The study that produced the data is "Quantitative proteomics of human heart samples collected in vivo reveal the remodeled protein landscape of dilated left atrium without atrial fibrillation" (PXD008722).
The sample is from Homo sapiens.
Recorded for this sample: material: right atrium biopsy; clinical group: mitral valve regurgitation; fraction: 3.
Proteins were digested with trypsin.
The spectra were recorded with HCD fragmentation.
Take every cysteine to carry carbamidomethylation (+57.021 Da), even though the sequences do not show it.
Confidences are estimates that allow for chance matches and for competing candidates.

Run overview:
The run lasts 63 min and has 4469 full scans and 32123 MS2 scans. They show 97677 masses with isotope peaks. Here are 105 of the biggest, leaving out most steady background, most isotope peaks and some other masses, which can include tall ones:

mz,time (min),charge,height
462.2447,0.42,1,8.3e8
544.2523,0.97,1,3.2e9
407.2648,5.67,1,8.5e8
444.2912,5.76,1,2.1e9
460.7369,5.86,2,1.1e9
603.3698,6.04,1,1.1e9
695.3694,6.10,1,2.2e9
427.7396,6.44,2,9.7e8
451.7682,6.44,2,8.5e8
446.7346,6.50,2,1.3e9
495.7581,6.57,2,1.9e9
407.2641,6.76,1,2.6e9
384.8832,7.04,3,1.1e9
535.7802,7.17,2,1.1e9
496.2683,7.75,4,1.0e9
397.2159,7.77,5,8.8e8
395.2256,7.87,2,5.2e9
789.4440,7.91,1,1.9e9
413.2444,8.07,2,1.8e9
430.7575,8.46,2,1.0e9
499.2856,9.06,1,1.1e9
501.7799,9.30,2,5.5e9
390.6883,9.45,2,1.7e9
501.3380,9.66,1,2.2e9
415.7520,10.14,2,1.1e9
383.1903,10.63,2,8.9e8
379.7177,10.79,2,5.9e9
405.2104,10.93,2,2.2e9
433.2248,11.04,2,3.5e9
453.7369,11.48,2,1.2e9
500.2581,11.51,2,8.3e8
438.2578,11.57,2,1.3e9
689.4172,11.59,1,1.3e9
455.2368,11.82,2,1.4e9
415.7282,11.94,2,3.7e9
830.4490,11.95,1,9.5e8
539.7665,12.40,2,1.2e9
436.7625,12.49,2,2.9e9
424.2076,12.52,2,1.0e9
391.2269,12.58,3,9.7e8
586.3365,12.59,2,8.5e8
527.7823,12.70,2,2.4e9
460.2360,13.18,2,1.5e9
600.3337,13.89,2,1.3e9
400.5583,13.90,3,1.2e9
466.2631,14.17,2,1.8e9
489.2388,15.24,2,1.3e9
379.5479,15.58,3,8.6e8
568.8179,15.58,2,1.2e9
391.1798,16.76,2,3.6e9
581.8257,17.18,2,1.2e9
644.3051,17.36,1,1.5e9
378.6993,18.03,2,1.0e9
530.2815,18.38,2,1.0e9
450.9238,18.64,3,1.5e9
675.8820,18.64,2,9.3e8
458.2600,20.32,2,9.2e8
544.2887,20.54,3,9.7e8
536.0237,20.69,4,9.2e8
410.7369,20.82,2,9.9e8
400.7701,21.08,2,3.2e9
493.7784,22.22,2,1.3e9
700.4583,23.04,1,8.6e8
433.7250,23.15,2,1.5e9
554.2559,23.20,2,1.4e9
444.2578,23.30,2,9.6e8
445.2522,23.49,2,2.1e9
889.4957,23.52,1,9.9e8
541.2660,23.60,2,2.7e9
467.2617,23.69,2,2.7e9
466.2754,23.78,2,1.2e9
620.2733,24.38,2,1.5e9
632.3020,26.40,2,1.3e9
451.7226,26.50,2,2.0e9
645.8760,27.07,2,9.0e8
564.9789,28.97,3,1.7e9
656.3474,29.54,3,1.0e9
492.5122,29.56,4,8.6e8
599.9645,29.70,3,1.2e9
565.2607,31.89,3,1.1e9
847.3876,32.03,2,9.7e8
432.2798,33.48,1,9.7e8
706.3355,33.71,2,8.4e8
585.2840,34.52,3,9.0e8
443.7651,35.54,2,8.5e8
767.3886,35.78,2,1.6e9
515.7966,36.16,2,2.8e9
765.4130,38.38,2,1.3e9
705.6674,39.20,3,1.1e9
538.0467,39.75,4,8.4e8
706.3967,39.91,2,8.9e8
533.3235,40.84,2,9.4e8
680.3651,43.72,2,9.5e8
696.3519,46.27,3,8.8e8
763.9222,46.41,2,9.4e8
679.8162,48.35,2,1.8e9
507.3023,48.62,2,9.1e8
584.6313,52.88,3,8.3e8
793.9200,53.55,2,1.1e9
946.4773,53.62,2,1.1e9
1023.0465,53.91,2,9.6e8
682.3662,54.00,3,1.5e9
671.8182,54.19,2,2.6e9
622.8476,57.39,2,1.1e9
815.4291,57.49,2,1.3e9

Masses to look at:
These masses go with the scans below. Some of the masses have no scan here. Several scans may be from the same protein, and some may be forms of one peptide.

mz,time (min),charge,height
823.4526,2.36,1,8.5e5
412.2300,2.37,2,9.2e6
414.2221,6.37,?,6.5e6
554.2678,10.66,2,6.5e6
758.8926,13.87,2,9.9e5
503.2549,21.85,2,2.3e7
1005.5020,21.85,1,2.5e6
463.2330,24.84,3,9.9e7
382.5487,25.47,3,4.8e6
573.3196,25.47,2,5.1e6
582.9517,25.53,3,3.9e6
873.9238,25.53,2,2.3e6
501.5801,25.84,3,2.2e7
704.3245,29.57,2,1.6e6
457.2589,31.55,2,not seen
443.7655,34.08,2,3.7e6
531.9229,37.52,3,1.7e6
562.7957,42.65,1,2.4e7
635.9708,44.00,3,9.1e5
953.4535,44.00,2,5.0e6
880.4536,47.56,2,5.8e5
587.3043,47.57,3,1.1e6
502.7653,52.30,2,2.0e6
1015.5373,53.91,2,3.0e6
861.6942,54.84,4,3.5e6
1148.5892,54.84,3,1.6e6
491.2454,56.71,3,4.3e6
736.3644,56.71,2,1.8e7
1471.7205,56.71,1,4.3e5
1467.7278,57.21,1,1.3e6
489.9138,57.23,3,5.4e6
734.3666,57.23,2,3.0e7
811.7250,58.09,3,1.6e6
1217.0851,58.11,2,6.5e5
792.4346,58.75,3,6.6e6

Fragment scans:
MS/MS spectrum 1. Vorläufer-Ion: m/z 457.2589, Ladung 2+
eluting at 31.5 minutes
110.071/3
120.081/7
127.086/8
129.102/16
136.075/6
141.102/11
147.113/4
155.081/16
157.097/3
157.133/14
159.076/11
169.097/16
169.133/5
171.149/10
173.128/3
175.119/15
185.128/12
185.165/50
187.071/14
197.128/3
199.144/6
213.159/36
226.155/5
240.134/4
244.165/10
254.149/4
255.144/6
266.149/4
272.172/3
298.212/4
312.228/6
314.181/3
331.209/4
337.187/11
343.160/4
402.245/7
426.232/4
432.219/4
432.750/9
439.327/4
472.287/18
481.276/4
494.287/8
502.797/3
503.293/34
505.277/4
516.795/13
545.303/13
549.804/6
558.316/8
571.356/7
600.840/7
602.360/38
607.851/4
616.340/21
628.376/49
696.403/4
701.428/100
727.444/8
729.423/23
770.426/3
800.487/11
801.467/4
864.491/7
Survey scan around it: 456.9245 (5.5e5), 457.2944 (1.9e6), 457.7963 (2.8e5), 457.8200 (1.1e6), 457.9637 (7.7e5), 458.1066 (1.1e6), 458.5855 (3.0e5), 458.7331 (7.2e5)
Suggested sequence: ISPALGAER - leaning
Protein: Multiple epidermal growth factor-like domains protein 11 (MEGF11, A6BM72), if the peptide is right
Peaks accounted for:
a2 173.128
y1 175.119
y4 432.219
y5 545.303
y6 616.340

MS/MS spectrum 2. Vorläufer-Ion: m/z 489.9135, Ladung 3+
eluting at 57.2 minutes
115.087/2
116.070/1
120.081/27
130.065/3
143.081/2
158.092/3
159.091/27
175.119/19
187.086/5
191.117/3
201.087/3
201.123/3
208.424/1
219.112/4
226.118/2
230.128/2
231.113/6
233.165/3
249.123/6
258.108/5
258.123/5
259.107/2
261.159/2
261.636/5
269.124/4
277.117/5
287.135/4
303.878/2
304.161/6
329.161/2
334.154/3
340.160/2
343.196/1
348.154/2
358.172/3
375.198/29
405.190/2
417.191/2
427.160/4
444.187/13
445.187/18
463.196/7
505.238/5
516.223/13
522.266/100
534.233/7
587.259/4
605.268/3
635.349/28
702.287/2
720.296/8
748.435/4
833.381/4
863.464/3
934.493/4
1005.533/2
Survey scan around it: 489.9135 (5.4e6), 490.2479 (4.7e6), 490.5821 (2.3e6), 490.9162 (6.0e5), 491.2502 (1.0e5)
Suggested sequence: EFWAADIIFAER - confident
Protein: Histone-lysine N-methyltransferase SMYD1 (SMYD1, Q8NB12)
Peaks accounted for:
int AA-CO 115.087
imm. F 120.081
int AA 143.081
y1-NH3 158.092
imm. W 159.091
y1 175.119
int FA-CO 191.117
int AE 201.087
int FA 219.112
int WA-CO 230.128
int IF-CO 233.165
a2 249.123
int AAD 258.108
int WA 258.123
b2-H2O 259.107
int IF 261.159
y4²⁺ 261.636
b2 277.117
y2-NH3 287.135
y2 304.161
int WAA 329.161
int FW 334.154
int FAE 348.154
y3-NH3 358.172
y3 375.198
int FWA 405.190
int WAAD 444.187
b3-H2O 445.187
b3 463.196
y4-NH3 505.238
b4-H2O 516.223
y4 522.266
b4 534.233
b5-H2O 587.259
b5 605.268
y5 635.349
b6-H2O 702.287
b6 720.296
y6 748.435
b7 833.381
y7 863.464
y8 934.493
y9 1005.533

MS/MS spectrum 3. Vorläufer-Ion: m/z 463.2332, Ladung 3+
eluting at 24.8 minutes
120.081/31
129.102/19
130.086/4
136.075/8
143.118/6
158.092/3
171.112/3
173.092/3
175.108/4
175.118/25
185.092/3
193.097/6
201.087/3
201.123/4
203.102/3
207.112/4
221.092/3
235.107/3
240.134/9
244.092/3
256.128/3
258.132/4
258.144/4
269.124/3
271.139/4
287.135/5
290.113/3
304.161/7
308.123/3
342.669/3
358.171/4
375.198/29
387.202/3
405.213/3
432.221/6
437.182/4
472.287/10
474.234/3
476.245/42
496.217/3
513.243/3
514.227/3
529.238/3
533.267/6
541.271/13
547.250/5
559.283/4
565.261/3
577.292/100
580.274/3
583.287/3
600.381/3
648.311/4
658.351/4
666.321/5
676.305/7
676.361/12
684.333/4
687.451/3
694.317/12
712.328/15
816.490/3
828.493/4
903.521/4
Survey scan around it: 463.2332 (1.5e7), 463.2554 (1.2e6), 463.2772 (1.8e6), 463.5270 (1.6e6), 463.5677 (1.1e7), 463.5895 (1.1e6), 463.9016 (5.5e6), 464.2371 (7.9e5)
Suggested sequence: TAFSSLSNVSSER isolated at M+3 - doubtful; or VQIAANEETQER - doubtful
The evidence is split between these peptides.
Protein: Dystonin (DST, Q03001), if the peptide is right
Fragments explained for the leading candidate:
imm. F 120.081
y1-NH3 158.092
b2 173.092
y1 175.118
y2-NH3 287.135
y2 304.161
y5-H2O 559.283
y5 577.292

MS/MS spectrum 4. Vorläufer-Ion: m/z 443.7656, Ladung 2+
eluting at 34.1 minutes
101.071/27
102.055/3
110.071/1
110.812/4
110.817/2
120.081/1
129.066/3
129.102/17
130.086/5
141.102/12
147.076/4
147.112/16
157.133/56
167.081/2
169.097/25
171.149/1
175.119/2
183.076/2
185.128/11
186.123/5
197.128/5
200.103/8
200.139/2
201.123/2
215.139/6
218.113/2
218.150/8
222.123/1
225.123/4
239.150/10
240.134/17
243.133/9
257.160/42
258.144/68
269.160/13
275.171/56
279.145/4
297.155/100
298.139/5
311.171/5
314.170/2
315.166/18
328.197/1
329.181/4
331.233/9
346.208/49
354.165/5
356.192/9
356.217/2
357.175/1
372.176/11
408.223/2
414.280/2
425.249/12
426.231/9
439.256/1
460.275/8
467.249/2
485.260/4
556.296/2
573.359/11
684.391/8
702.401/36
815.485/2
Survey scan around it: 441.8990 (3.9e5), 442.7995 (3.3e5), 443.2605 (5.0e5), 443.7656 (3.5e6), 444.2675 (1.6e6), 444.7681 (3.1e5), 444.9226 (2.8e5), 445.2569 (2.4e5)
Suggested sequence: AIEIELAK - confident
Protein: Dystonin (DST, Q03001)
Peaks accounted for:
imm. E 102.055
y1-H2O 129.102
y1-NH3 130.086
y1 147.112
a2 157.133
b2 185.128
y2-H2O 200.139
y2-NH3 201.123
y2 218.150
b3 314.170
y3 331.233
int EIE-H2O 354.165
int IEI 356.217
int EIE 372.176
y4 460.275
int IEIE 485.260
b5 556.296
y5 573.359
y6-H2O 684.391
y6 702.401
y7 815.485

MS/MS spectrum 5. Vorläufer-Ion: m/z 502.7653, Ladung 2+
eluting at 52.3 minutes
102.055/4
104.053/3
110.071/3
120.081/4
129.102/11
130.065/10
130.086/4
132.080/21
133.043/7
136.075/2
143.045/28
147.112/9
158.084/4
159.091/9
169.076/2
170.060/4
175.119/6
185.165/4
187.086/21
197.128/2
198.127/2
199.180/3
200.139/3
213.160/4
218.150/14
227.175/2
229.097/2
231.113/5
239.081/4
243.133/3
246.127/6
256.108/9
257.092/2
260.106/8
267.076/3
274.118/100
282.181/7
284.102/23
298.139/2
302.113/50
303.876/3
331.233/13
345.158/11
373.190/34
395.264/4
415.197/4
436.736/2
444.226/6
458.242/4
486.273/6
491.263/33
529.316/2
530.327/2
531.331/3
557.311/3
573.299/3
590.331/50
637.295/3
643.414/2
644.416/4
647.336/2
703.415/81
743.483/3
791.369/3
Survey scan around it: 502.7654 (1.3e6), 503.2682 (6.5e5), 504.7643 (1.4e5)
Suggested sequence: DWLVCLAK - confident
Protein: tRNA (adenine(58)-N(1))-methyltransferase, mitochondrial (TRMT61B, Q9BVS5)
Peaks accounted for:
y1-H2O 129.102
y1-NH3 130.086
imm. C(cam) 133.043
y1 147.112
imm. W 159.091
int LV-CO 185.165
y2-H2O 200.139
int LV 213.160
y2 218.150
int VC 260.106
a2 274.118
b2-H2O 284.102
b2 302.113
y3 331.233
int CLA 345.158
int LVC 373.190
b3 415.197
y7-NH3²⁺ 436.736
int VCLA 444.226
int LVCL 486.273
y4 491.263
y5 590.331
y6 703.415

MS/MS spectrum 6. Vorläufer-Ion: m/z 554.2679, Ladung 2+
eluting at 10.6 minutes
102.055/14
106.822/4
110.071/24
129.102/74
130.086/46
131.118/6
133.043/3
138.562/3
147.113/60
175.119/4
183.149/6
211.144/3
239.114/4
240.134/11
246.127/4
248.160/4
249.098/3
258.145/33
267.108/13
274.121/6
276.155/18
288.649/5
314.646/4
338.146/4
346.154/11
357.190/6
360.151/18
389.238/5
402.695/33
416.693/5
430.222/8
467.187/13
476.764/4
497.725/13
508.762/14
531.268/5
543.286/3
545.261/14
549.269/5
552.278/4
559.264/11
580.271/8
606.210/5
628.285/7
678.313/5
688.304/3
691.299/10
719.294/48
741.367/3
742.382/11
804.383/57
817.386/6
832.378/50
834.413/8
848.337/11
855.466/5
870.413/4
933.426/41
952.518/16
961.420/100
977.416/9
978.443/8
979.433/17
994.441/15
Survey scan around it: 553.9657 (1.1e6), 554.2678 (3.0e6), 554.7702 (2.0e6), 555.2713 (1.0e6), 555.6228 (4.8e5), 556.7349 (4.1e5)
Suggested sequence: LCRECLEK - confident
Protein: Histone-lysine N-methyltransferase SMYD1 (SMYD1, Q8NB12)
Peaks accounted for:
imm. E 102.055
y1-H2O 129.102
y1-NH3 130.086
imm. C(cam) 133.043
y1 147.113
a2 246.127
y2-H2O 258.145
b2 274.121
y2 276.155
b5²⁺ 360.151
y3 389.238
b6²⁺ 416.693
b3 430.222
y7²⁺ 497.725
a4 531.268
parent-H2O²⁺ 545.261
y4 549.269
b4 559.264
int CREC 606.210
y5 678.313
a5 691.299
b5 719.294
a6 804.383
y6-NH3 817.386
b6 832.378
y6 834.413
a7 933.426
b7 961.420
y7-NH3 977.416
y7 994.441

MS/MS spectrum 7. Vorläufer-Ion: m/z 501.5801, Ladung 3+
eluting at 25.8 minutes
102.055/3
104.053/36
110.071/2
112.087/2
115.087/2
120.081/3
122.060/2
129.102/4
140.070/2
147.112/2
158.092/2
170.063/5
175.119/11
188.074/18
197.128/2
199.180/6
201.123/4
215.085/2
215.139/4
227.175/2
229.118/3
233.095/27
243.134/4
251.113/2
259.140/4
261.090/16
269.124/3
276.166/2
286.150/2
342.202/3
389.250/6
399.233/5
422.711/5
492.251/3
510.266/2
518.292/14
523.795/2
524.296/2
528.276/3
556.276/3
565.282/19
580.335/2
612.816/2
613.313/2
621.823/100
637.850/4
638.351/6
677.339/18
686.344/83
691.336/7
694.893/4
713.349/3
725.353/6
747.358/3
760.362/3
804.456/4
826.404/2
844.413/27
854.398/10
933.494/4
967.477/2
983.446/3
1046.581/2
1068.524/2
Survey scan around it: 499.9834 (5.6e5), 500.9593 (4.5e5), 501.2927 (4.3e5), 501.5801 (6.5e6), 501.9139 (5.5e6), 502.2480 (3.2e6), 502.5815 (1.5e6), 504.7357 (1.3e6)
Suggested sequence: unassigned

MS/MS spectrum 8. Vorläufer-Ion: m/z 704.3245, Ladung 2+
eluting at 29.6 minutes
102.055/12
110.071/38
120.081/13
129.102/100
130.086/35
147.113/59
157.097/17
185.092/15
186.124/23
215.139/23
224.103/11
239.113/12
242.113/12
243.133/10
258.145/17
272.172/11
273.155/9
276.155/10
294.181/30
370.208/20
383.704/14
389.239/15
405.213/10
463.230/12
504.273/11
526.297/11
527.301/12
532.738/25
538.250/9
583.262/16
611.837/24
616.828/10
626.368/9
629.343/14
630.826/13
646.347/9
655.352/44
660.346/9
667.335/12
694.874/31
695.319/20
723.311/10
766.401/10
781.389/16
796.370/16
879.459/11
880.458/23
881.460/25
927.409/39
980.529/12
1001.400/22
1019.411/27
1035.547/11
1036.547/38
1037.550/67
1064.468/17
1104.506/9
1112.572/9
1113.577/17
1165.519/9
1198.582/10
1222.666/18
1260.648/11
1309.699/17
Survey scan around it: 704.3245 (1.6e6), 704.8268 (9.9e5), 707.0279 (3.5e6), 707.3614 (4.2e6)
Suggested sequence: ELTHMEYDLEK - confident
Protein: Dystonin (DST, Q03001)
Peaks accounted for:
a1 102.055
imm. H 110.071
y1-H2O 129.102
y1-NH3 130.086
y1 147.113
a2 215.139
b2 243.133
y2-H2O 258.145
y2 276.155
y3 389.239
b4-H2O 463.230
y8²⁺ 532.738
y9²⁺ 583.262
parent-H2O²⁺ 695.319
b6-H2O 723.311
y6 796.370
y7 927.409
b8-H2O 1001.400
b8 1019.411
y8 1064.468
y9 1165.519

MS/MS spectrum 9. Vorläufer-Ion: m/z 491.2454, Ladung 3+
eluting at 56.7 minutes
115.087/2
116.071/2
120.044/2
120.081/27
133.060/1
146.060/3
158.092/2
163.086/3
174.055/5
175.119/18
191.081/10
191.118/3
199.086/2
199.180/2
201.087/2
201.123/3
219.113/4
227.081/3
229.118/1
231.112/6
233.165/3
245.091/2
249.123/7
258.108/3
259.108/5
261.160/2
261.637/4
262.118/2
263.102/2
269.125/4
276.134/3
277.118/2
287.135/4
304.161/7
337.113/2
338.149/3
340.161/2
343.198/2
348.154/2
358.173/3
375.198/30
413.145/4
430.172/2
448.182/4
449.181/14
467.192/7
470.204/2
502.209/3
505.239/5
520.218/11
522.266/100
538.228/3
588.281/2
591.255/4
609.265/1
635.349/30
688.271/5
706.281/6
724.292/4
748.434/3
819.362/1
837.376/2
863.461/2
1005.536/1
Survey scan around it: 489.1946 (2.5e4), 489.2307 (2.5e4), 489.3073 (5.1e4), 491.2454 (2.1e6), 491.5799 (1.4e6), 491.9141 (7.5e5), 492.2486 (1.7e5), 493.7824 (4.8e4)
Against scan 2, the neutral mass is about 4.00 Da heavier. Recurring here: that scan's y2, y3, y4, y4²⁺, y5, y6, y7 and y9. Shifted by that mass: that scan's b3 to 467.192, b4 to 538.228, b5 to 609.265, b6 to 724.292, b7 to 837.376.
Suggested sequence: EFW(+3.99)AADIIFAER - fairly confident
Protein: Histone-lysine N-methyltransferase SMYD1 (SMYD1, Q8NB12)
Peaks accounted for:
imm. F 120.081
y1-NH3 158.092
y1 175.119
int FA-CO 191.118
int AE 201.087
int DI-CO 201.123
int FA 219.113
int DI 229.118
int IF-CO 233.165
a2 249.123
int AAD 258.108
b2-H2O 259.108
int IF 261.160
y4²⁺ 261.637
int W(+3.99)A 262.118
b2 277.118
y2-NH3 287.135
y2 304.161
int FW(+3.99) 338.149
int FAE 348.154
y3-NH3 358.173
y3 375.198
int W(+3.99)AAD 448.182
b3-H2O 449.181
b3 467.192
y4-NH3 505.239
b4-H2O 520.218
y4 522.266
b4 538.228
b5-H2O 591.255
b5 609.265
y5 635.349
b6-H2O 706.281
b6 724.292
y6 748.434
b7-H2O 819.362
b7 837.376
y7 863.461
y9 1005.536

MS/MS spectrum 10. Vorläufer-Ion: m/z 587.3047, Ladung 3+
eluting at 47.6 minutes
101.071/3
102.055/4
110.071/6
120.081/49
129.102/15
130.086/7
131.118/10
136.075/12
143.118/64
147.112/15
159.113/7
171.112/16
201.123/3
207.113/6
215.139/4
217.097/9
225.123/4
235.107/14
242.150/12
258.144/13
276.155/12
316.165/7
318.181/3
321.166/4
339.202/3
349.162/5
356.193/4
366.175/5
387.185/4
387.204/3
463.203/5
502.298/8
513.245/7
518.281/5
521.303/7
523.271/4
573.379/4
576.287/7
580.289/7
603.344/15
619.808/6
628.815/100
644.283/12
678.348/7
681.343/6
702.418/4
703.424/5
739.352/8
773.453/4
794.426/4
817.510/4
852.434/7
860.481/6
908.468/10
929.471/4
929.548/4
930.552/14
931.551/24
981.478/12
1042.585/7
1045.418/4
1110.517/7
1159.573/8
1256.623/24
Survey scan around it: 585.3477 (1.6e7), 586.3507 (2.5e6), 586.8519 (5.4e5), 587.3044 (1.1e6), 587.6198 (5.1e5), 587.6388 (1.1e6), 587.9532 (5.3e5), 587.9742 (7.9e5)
Suggested sequence: GIFSVPGGHNLYLEEK - confident
Protein: Guanylate-binding protein 4 (GBP4, Q96PP9)
Peaks accounted for:
imm. E 102.055
imm. H 110.071
imm. F 120.081
y1-H2O 129.102
y1-NH3 130.086
imm. Y 136.075
a2 143.118
y1 147.112
b2 171.112
int FS-CO 207.113
int FS-H2O 217.097
int FS 235.107
y2-H2O 258.144
y2 276.155
b3 318.181
int PGGH 349.162
y3-H2O 387.185
b4-H2O 387.204
int PGGHN 463.203
y4 518.281
y8²⁺ 523.271
int PGGHNL 576.287
y10²⁺ 580.289
y11-H2O²⁺ 619.808
y11²⁺ 628.815
y5 681.343
y6 794.426
b9 852.434
y7 908.468
y10 1159.573
y11 1256.623
Probable second peptide in the scan: DIHFMPCSGLTGANIK, charge 3, m/z 587.62; its peaks: b3 366.175, y5 502.298, b4 513.245, y6 603.344, b5 644.283, y8 773.453, y9 860.481, b9 1045.418

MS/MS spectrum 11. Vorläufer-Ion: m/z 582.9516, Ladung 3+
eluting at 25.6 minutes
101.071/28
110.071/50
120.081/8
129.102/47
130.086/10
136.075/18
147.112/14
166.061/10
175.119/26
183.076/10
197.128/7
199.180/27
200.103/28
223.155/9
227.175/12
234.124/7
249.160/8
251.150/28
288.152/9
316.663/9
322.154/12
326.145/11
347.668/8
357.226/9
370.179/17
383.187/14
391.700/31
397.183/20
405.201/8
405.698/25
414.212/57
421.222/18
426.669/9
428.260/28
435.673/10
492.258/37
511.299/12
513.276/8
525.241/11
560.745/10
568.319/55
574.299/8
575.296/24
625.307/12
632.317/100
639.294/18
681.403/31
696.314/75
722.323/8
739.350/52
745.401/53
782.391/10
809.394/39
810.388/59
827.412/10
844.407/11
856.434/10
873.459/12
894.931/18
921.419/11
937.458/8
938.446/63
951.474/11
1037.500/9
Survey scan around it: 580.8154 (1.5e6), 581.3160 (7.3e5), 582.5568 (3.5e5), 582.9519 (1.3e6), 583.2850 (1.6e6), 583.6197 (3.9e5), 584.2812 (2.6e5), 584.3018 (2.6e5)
Suggested sequence: LYHPNNAQLGM(+15.99)AVM(+15.99)R - confident
Protein: Histone-lysine N-methyltransferase SMYD1 (SMYD1, Q8NB12)
Peaks accounted for:
imm. Q 101.071
imm. H 110.071
imm. Y 136.075
y1 175.119
int AQ 200.103
a2 249.160
y2 322.154
int PNN 326.145
y3-CH4SO 357.226
b6²⁺ 370.179
b7-NH3²⁺ 397.183
y7²⁺ 405.201
b7²⁺ 405.698
b3 414.212
y3 421.222
y4-CH4SO 428.260
y4 492.258
int PNNAQ 525.241
y5-CH4SO 575.296
b5 625.307
y6-CH4SO 632.317
y5 639.294
y6 696.314
b6-NH3 722.323
b6 739.350
y7-CH4SO 745.401
a7 782.391
y7 809.394
b7 810.388
y8-CH4SO 873.459
b8-NH3 921.419
y8 937.458
b8 938.446

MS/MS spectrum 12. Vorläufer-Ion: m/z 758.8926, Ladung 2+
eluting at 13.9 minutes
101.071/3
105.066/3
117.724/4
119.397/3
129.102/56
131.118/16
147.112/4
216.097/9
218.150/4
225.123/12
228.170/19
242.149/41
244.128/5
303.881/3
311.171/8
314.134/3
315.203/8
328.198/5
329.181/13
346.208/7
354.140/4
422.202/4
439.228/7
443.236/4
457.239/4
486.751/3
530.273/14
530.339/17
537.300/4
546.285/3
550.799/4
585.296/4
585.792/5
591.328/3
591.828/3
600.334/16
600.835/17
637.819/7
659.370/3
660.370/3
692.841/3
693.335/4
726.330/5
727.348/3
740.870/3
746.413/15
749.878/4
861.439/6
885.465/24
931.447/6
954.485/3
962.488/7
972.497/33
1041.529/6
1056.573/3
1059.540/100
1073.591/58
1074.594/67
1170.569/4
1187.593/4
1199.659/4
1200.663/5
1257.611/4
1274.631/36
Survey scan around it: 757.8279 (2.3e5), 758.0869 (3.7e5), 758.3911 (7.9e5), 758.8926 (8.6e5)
Suggested sequence: LQSQPTDTDGGRLK isolated at M+1 - confident
Protein: WD repeat-containing protein 44 (WDR44, Q5JSH3)
Peaks accounted for:
imm. Q 101.071
y1-H2O 129.102
y1 147.112
int QS 216.097
b2-NH3 225.123
b2 242.149
b3-H2O 311.171
int PTD 314.134
b3 329.181
b4-H2O 439.228
b4 457.239
y10²⁺ 530.273
y5 530.339
y11-H2O²⁺ 585.296
y11-NH3²⁺ 585.792
y12²⁺ 637.819
y13-H2O²⁺ 692.841
y13-NH3²⁺ 693.335
y7 746.413
parent-NH3²⁺ 749.878
y8 861.439
y9 962.488
y10-H2O 1041.529
y10 1059.540
y11-NH3 1170.569
y11 1187.593
y12-NH3 1257.611
y12 1274.631

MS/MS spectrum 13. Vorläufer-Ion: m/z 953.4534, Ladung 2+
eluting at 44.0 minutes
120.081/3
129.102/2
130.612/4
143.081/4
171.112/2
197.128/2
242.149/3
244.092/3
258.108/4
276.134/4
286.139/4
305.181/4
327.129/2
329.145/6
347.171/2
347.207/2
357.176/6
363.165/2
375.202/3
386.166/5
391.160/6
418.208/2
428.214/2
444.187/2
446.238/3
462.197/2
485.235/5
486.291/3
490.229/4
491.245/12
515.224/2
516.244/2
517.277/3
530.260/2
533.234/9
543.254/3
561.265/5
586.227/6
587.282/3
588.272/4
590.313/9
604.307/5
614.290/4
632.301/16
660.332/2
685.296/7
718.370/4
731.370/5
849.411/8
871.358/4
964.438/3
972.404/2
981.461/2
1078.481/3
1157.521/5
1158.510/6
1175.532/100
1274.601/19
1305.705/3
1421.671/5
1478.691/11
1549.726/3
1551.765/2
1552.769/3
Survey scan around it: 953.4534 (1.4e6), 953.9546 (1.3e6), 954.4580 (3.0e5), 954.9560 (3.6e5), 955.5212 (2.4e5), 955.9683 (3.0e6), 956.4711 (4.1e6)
Suggested sequence: AAVDAGFVPNDMQVGQ(+0.98)TGK - fairly confident
Protein: Electron transfer flavoprotein subunit alpha, mitochondrial (ETFA, P13804)
Peaks accounted for:
imm. F 120.081
y1-H2O 129.102
b2 143.081
int AV 171.112
int VP 197.128
b3 242.149
int DAG 244.092
int AGF 276.134
int AVD 286.139
y3 305.181
int PND 327.129
b4 357.176
int AGFV 375.202
int DAGF 391.160
b5 428.214
b6 485.235
y5 491.245
int PNDMQ 586.227
y11²⁺ 588.272
y6 590.313
a7 604.307
b7-H2O 614.290
b7 632.301
int PNDMQV 685.296
y7 718.370
b8 731.370
y8 849.411
y9 964.438
y10 1078.481
y11-H2O 1157.521
y11-NH3 1158.510
y11 1175.532
y12 1274.601
y13 1421.671
y14 1478.691
y15 1549.726

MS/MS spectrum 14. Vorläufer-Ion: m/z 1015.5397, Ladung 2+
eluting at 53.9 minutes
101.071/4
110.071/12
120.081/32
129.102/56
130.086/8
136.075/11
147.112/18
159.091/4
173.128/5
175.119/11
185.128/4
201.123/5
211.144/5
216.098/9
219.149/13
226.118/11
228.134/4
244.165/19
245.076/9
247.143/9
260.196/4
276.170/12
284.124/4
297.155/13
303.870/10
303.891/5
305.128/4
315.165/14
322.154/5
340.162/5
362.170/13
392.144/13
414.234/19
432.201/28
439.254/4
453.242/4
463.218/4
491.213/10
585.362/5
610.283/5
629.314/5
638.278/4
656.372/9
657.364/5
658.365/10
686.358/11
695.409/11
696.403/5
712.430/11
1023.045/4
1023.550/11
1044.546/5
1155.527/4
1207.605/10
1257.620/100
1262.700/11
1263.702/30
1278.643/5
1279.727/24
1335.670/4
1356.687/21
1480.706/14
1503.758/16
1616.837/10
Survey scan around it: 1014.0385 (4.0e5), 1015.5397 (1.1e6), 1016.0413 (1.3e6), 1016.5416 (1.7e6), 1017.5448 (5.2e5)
Suggested sequence: NTVVLFVPQQEAW(+15.99)VVER - doubtful
Protein: Stomatin-like protein 2, mitochondrial (STOML2, Q9UJZ1), if the peptide is right
Peaks accounted for:
imm. Q 101.071
imm. F 120.081
imm. W 159.091
y1 175.119
b2 216.098
b3-H2O 297.155
b3 315.165
b4 414.234
int VPQQ 453.242
y10²⁺ 629.314
b6-H2O 656.372
b6-NH3 657.364
y5-H2O 686.358
y10 1257.620
y11 1356.687
y12 1503.758
y13 1616.837

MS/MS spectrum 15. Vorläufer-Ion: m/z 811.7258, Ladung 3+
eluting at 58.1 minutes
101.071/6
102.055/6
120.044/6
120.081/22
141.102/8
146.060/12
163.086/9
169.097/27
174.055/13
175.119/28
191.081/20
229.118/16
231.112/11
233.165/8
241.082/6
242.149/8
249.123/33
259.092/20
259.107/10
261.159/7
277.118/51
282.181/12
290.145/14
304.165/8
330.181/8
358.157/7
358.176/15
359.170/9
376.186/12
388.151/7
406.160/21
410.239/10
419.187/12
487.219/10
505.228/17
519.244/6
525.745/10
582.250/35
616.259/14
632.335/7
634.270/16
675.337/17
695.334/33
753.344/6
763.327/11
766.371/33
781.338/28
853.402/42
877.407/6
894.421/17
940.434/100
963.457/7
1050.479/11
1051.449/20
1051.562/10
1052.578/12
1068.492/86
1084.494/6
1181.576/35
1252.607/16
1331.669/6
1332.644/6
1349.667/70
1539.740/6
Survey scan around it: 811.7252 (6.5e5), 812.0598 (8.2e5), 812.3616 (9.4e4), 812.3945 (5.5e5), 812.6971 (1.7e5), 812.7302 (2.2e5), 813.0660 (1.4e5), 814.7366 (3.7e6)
Suggested sequence: EFVEEFIW(+3.99)PAIQSSALYEDR - fairly confident
Protein: Argininosuccinate synthase (ASS1, P00966)
Peaks accounted for:
imm. Q 101.071
a1 102.055
imm. F 120.081
int PA-CO 141.102
int PA 169.097
y1 175.119
int VE 229.118
int FI-CO 233.165
int EE-H2O 241.082
int IQ 242.149
a2 249.123
int EE 259.092
b2-H2O 259.107
int FI 261.159
b2 277.118
int PAI 282.181
y2 290.145
int IW(+3.99) 304.165
int VEE 358.157
b3-H2O 358.176
int W(+3.99)PA 359.170
b3 376.186
int EEF-H2O 388.151
int EEF 406.160
int PAIQ 410.239
y3 419.187
b4-H2O 487.219
b4 505.228
int EEFI 519.244
y9-H2O²⁺ 525.745
y4 582.250
b5-H2O 616.259
b5 634.270
y12²⁺ 675.337
y5 695.334
a6 753.344
b6-H2O 763.327
y6 766.371
b6 781.338
y7 853.402
b7 894.421
y8 940.434
y9-H2O 1050.479
y9 1068.492
b8 1084.494
y10 1181.576
y12-NH3 1332.644
y12 1349.667
y13 1539.740

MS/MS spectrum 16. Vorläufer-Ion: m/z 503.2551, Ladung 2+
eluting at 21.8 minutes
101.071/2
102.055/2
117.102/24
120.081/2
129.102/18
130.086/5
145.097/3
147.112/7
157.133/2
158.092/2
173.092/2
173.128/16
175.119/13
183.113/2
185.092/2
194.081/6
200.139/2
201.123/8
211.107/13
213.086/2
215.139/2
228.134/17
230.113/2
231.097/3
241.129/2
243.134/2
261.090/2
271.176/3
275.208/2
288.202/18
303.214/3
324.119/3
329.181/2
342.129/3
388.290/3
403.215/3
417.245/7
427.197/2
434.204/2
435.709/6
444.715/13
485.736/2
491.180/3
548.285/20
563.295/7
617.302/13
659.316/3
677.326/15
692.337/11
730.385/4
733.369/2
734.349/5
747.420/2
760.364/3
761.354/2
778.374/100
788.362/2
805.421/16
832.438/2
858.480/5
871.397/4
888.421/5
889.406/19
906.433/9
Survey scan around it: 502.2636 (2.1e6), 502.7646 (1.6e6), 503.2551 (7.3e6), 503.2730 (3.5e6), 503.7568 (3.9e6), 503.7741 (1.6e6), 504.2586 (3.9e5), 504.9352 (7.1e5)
Suggested sequence: VQTEMELR - confident
Protein: Histone-lysine N-methyltransferase SMYD1 (SMYD1, Q8NB12)
Peaks accounted for:
imm. Q 101.071
imm. E 102.055
y1-NH3 158.092
y1 175.119
a2 200.139
b2-NH3 211.107
int TE-H2O 213.086
int EL-CO 215.139
b2 228.134
int QT 230.113
int TE 231.097
int EL 243.134
int EM 261.090
y2-NH3 271.176
y2 288.202
b3 329.181
y3 417.245
y7-H2O²⁺ 444.715
int TEME 491.180
y4 548.285
y5-H2O 659.316
y5 677.326
y6-H2O 760.364
y6-NH3 761.354
y6 778.374
y7-H2O 888.421
y7-NH3 889.406
y7 906.433

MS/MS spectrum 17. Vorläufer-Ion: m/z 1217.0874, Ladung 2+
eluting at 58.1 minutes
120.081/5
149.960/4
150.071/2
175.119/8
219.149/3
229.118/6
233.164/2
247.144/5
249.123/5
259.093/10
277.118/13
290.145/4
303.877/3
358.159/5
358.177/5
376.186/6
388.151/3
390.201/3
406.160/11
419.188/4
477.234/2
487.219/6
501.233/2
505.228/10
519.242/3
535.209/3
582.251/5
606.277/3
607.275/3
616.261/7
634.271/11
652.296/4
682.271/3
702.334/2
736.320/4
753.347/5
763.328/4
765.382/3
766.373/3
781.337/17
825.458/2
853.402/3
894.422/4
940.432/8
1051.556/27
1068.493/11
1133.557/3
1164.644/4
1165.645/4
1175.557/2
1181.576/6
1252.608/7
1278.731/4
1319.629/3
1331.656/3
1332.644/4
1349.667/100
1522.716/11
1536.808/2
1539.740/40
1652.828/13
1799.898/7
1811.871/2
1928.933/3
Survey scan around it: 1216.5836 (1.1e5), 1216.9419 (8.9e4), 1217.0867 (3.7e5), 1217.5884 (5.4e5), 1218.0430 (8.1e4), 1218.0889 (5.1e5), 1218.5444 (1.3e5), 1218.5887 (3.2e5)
The same neutral mass as scan 15, at another charge and at about the same time. Shared peaks include scan 15's y4, y6, y7, y8, y9, y10, y12 and y13.
Suggested sequence: EFVEEFIW(+3.99)PAIQSSALYEDR - fairly confident
Protein: Argininosuccinate synthase (ASS1, P00966)
Peaks accounted for:
imm. F 120.081
y1 175.119
int FV-CO 219.149
int VE 229.118
int FV 247.144
a2 249.123
int EE 259.093
b2 277.118
y2 290.145
int VEE 358.159
b3-H2O 358.177
b3 376.186
int EEF-H2O 388.151
int EFI 390.201
int EEF 406.160
y3 419.188
a4 477.234
b4-H2O 487.219
b4 505.228
int EEFI 519.242
y4 582.251
a5 606.277
b5-H2O 616.261
b5 634.271
a6 753.347
b6-H2O 763.328
y6 766.373
b6 781.337
y7 853.402
b7 894.422
y8 940.432
y9 1068.493
y10 1181.576
y12-H2O 1331.656
y12-NH3 1332.644
y12 1349.667
y13-NH3 1522.716
y13 1539.740
y14 1652.828
y15 1799.898
y16 1928.933

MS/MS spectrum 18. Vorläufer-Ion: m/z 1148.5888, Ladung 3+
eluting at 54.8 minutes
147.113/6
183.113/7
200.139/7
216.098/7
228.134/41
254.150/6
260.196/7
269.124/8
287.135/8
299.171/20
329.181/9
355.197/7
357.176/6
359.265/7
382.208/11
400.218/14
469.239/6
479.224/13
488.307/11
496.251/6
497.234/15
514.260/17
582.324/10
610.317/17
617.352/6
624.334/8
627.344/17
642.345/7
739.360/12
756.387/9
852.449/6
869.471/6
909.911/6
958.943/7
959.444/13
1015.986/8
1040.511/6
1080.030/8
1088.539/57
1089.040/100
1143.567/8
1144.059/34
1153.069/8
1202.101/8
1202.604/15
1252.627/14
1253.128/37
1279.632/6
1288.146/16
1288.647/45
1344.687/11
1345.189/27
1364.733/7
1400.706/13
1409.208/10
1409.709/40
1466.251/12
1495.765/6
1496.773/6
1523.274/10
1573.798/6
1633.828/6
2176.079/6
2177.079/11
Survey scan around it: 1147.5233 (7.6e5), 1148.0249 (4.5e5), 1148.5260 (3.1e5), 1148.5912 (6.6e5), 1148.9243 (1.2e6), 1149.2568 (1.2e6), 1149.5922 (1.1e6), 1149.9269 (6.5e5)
Suggested sequence: LNATNIELATVQPGQNFHMFTKEELEEVIK - confident
Protein: Proteasome subunit alpha type-5 (PSMA5, P28066)
Peaks accounted for:
y1 147.113
a2 200.139
int TN 216.098
b2 228.134
y2 260.196
int NAT-H2O 269.124
int NAT 287.135
b3 299.171
int TNI 329.181
int NIE 357.176
y3 359.265
b4-H2O 382.208
b4 400.218
y4 488.307
b5-H2O 496.251
b5-NH3 497.234
b5 514.260
b6-NH3 610.317
y5 617.352
b6 627.344
b7-NH3 739.360
b7 756.387
b8-NH3 852.449
b8 869.471
b19²⁺ 1040.511
y18-NH3²⁺ 1080.030
y18²⁺ 1088.539
y18²⁺ M+1 1089.040
y19-H2O²⁺ 1143.567
y19-NH3²⁺ 1144.059
y20²⁺ 1202.101
y20²⁺ M+1 1202.604
y21²⁺ 1252.627
y21²⁺ M+1 1253.128
y22-NH3²⁺ 1279.632
y22²⁺ 1288.146
y22²⁺ M+1 1288.647
y23²⁺ 1344.687
y23²⁺ M+1 1345.189
y11 1364.733
y24-NH3²⁺ 1400.706
y24²⁺ 1409.208
y12 1495.765
y12 M+1 1496.773
y18 2176.079
y18 M+1 2177.079

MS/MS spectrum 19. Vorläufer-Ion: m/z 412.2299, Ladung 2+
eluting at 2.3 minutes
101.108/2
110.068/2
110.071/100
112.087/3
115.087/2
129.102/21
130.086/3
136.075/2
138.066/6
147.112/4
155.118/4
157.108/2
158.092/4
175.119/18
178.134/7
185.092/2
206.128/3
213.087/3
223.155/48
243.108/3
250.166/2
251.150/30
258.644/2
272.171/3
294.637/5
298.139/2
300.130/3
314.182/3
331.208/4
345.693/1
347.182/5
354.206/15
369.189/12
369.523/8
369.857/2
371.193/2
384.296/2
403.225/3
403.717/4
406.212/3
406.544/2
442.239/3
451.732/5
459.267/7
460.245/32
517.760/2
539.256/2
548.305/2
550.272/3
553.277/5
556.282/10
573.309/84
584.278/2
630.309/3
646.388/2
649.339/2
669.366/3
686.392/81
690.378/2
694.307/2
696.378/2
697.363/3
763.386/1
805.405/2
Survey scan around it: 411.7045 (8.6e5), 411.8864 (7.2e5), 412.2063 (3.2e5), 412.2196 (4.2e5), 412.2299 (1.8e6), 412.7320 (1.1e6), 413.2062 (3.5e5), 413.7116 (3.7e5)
Suggested sequence: HLNQGVR - confident
Protein: Ephrin type-A receptor 4 (EPHA4, P54764)
Peaks accounted for:
imm. H 110.071
imm. R-NH3 112.087
y1-H2O 157.108
y1-NH3 158.092
y1 175.119
a2 223.155
int NQ 243.108
b2 251.150
int NQG 300.130
y3-NH3 314.182
y3 331.208
b3-H2O 347.182
parent-H2O²⁺ 403.225
parent-NH3²⁺ 403.717
y4-NH3 442.239
y4 459.267
b5 550.272
y5-NH3 556.282
y5 573.309
b6 649.339
y6-NH3 669.366
y6 686.392

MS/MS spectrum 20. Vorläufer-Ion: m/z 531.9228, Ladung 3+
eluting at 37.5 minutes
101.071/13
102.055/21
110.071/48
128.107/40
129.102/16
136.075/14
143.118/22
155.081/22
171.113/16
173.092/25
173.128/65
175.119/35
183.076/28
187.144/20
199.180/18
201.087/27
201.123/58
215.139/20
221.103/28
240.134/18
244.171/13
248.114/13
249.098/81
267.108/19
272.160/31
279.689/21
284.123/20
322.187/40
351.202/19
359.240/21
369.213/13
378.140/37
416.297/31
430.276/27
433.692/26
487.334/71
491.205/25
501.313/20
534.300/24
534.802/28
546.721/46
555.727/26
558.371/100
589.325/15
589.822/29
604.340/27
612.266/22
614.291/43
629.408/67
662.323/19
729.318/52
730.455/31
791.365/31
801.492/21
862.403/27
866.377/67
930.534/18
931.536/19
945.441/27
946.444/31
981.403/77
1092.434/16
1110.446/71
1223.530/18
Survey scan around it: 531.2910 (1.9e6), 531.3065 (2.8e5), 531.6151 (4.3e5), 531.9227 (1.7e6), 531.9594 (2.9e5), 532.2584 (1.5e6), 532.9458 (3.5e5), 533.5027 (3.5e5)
Suggested sequence: unidentified

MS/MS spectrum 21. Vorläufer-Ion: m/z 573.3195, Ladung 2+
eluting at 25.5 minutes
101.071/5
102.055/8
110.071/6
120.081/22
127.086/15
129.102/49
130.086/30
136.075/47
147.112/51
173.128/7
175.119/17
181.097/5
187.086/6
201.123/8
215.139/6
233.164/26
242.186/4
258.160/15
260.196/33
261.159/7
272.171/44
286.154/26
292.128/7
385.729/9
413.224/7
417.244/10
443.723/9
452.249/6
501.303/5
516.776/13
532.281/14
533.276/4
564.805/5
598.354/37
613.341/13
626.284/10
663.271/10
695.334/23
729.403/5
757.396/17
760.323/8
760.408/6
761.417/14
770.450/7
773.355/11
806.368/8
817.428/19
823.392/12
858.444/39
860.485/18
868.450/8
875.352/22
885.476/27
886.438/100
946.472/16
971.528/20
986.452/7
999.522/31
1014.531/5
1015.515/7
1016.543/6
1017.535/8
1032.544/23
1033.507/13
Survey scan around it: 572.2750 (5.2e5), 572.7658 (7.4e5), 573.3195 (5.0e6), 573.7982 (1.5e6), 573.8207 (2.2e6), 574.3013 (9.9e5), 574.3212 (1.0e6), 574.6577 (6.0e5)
Suggested sequence: LFDRPQELK - confident
Protein: DENN domain-containing protein 4C (DENND4C, Q5VZ89)
Peaks accounted for:
imm. Q 101.071
imm. E 102.055
imm. F 120.081
y1-H2O 129.102
y1-NH3 130.086
y1 147.112
a2 233.164
y2-H2O 242.186
y2 260.196
b2 261.159
y6²⁺ 385.729
b7²⁺ 443.723
y8²⁺ 516.776
b4 532.281
parent-NH3²⁺ 564.805
a6 729.403
b6 757.396
y6 770.450
a7 858.444
y7-NH3 868.450
y7 885.476
b7 886.438
a8 971.528
b8 999.522
y8-H2O 1014.531
y8-NH3 1015.515
y8 1032.544

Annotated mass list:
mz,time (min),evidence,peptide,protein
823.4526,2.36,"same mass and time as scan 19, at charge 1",HLNQGVR,EPHA4
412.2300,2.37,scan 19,HLNQGVR,EPHA4
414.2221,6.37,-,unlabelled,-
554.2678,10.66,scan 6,LCRECLEK,SMYD1
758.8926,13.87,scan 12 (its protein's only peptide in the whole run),LQSQPTDTDGGRLK isolated at M+1,WDR44 (rests on one peptide)
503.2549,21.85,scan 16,VQTEMELR,SMYD1
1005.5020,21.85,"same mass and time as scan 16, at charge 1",VQTEMELR,SMYD1
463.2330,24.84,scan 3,TAFSSLSNVSSER isolated at M+3 (only a guess),"DST, if the peptide is right"
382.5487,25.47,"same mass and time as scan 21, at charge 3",LFDRPQELK,DENND4C
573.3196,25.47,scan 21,LFDRPQELK,DENND4C
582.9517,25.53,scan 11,LYHPNNAQLGM(+15.99)AVM(+15.99)R,SMYD1
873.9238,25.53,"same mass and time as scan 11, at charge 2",LYHPNNAQLGM(+15.99)AVM(+15.99)R,SMYD1
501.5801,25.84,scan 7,unlabelled,-
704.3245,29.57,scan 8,ELTHMEYDLEK,DST
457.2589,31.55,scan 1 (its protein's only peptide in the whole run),ISPALGAER (uncertain),"MEGF11, if the peptide is right (rests on one peptide)"
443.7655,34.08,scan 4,AIEIELAK,DST
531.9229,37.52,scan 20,unlabelled,-
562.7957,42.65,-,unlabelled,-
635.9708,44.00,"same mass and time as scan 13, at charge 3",AAVDAGFVPNDMQVGQ(+0.98)TGK,ETFA
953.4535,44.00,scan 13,AAVDAGFVPNDMQVGQ(+0.98)TGK,ETFA
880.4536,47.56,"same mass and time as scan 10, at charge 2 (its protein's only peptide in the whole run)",GIFSVPGGHNLYLEEK,GBP4 (rests on one peptide)
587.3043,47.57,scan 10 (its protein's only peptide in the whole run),GIFSVPGGHNLYLEEK,GBP4 (rests on one peptide)
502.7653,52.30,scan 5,DWLVCLAK,TRMT61B
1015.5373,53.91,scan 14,NTVVLFVPQQEAW(+15.99)VVER (only a guess),"STOML2, if the peptide is right"
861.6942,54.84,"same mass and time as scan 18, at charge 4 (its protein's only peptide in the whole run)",LNATNIELATVQPGQNFHMFTKEELEEVIK,PSMA5 (rests on one peptide)
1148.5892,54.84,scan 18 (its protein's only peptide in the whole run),LNATNIELATVQPGQNFHMFTKEELEEVIK,PSMA5 (rests on one peptide)
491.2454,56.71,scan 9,EFW(+3.99)AADIIFAER,SMYD1
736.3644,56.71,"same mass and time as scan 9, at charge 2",EFW(+3.99)AADIIFAER,SMYD1
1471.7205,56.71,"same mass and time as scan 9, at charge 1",EFW(+3.99)AADIIFAER,SMYD1
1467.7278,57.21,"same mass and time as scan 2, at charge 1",EFWAADIIFAER,SMYD1
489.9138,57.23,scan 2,EFWAADIIFAER,SMYD1
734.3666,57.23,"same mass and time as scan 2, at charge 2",EFWAADIIFAER,SMYD1
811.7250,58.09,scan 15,EFVEEFIW(+3.99)PAIQSSALYEDR,ASS1
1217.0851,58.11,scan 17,EFVEEFIW(+3.99)PAIQSSALYEDR,ASS1
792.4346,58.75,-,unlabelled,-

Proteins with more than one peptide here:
- Scans 2, 6, 9, 11 and 16: 4 peptides of Histone-lysine N-methyltransferase SMYD1 (SMYD1, Q8NB12). These scans cover residues 26-37, 331-338, 384-398 and 442-449 of its 490 residues.
- Scans 4 and 8: 2 peptides of Dystonin (DST, Q03001). These scans cover residues 3256-3266 and 6412-6419 of its 7570 residues. Scan 3 may belong here too.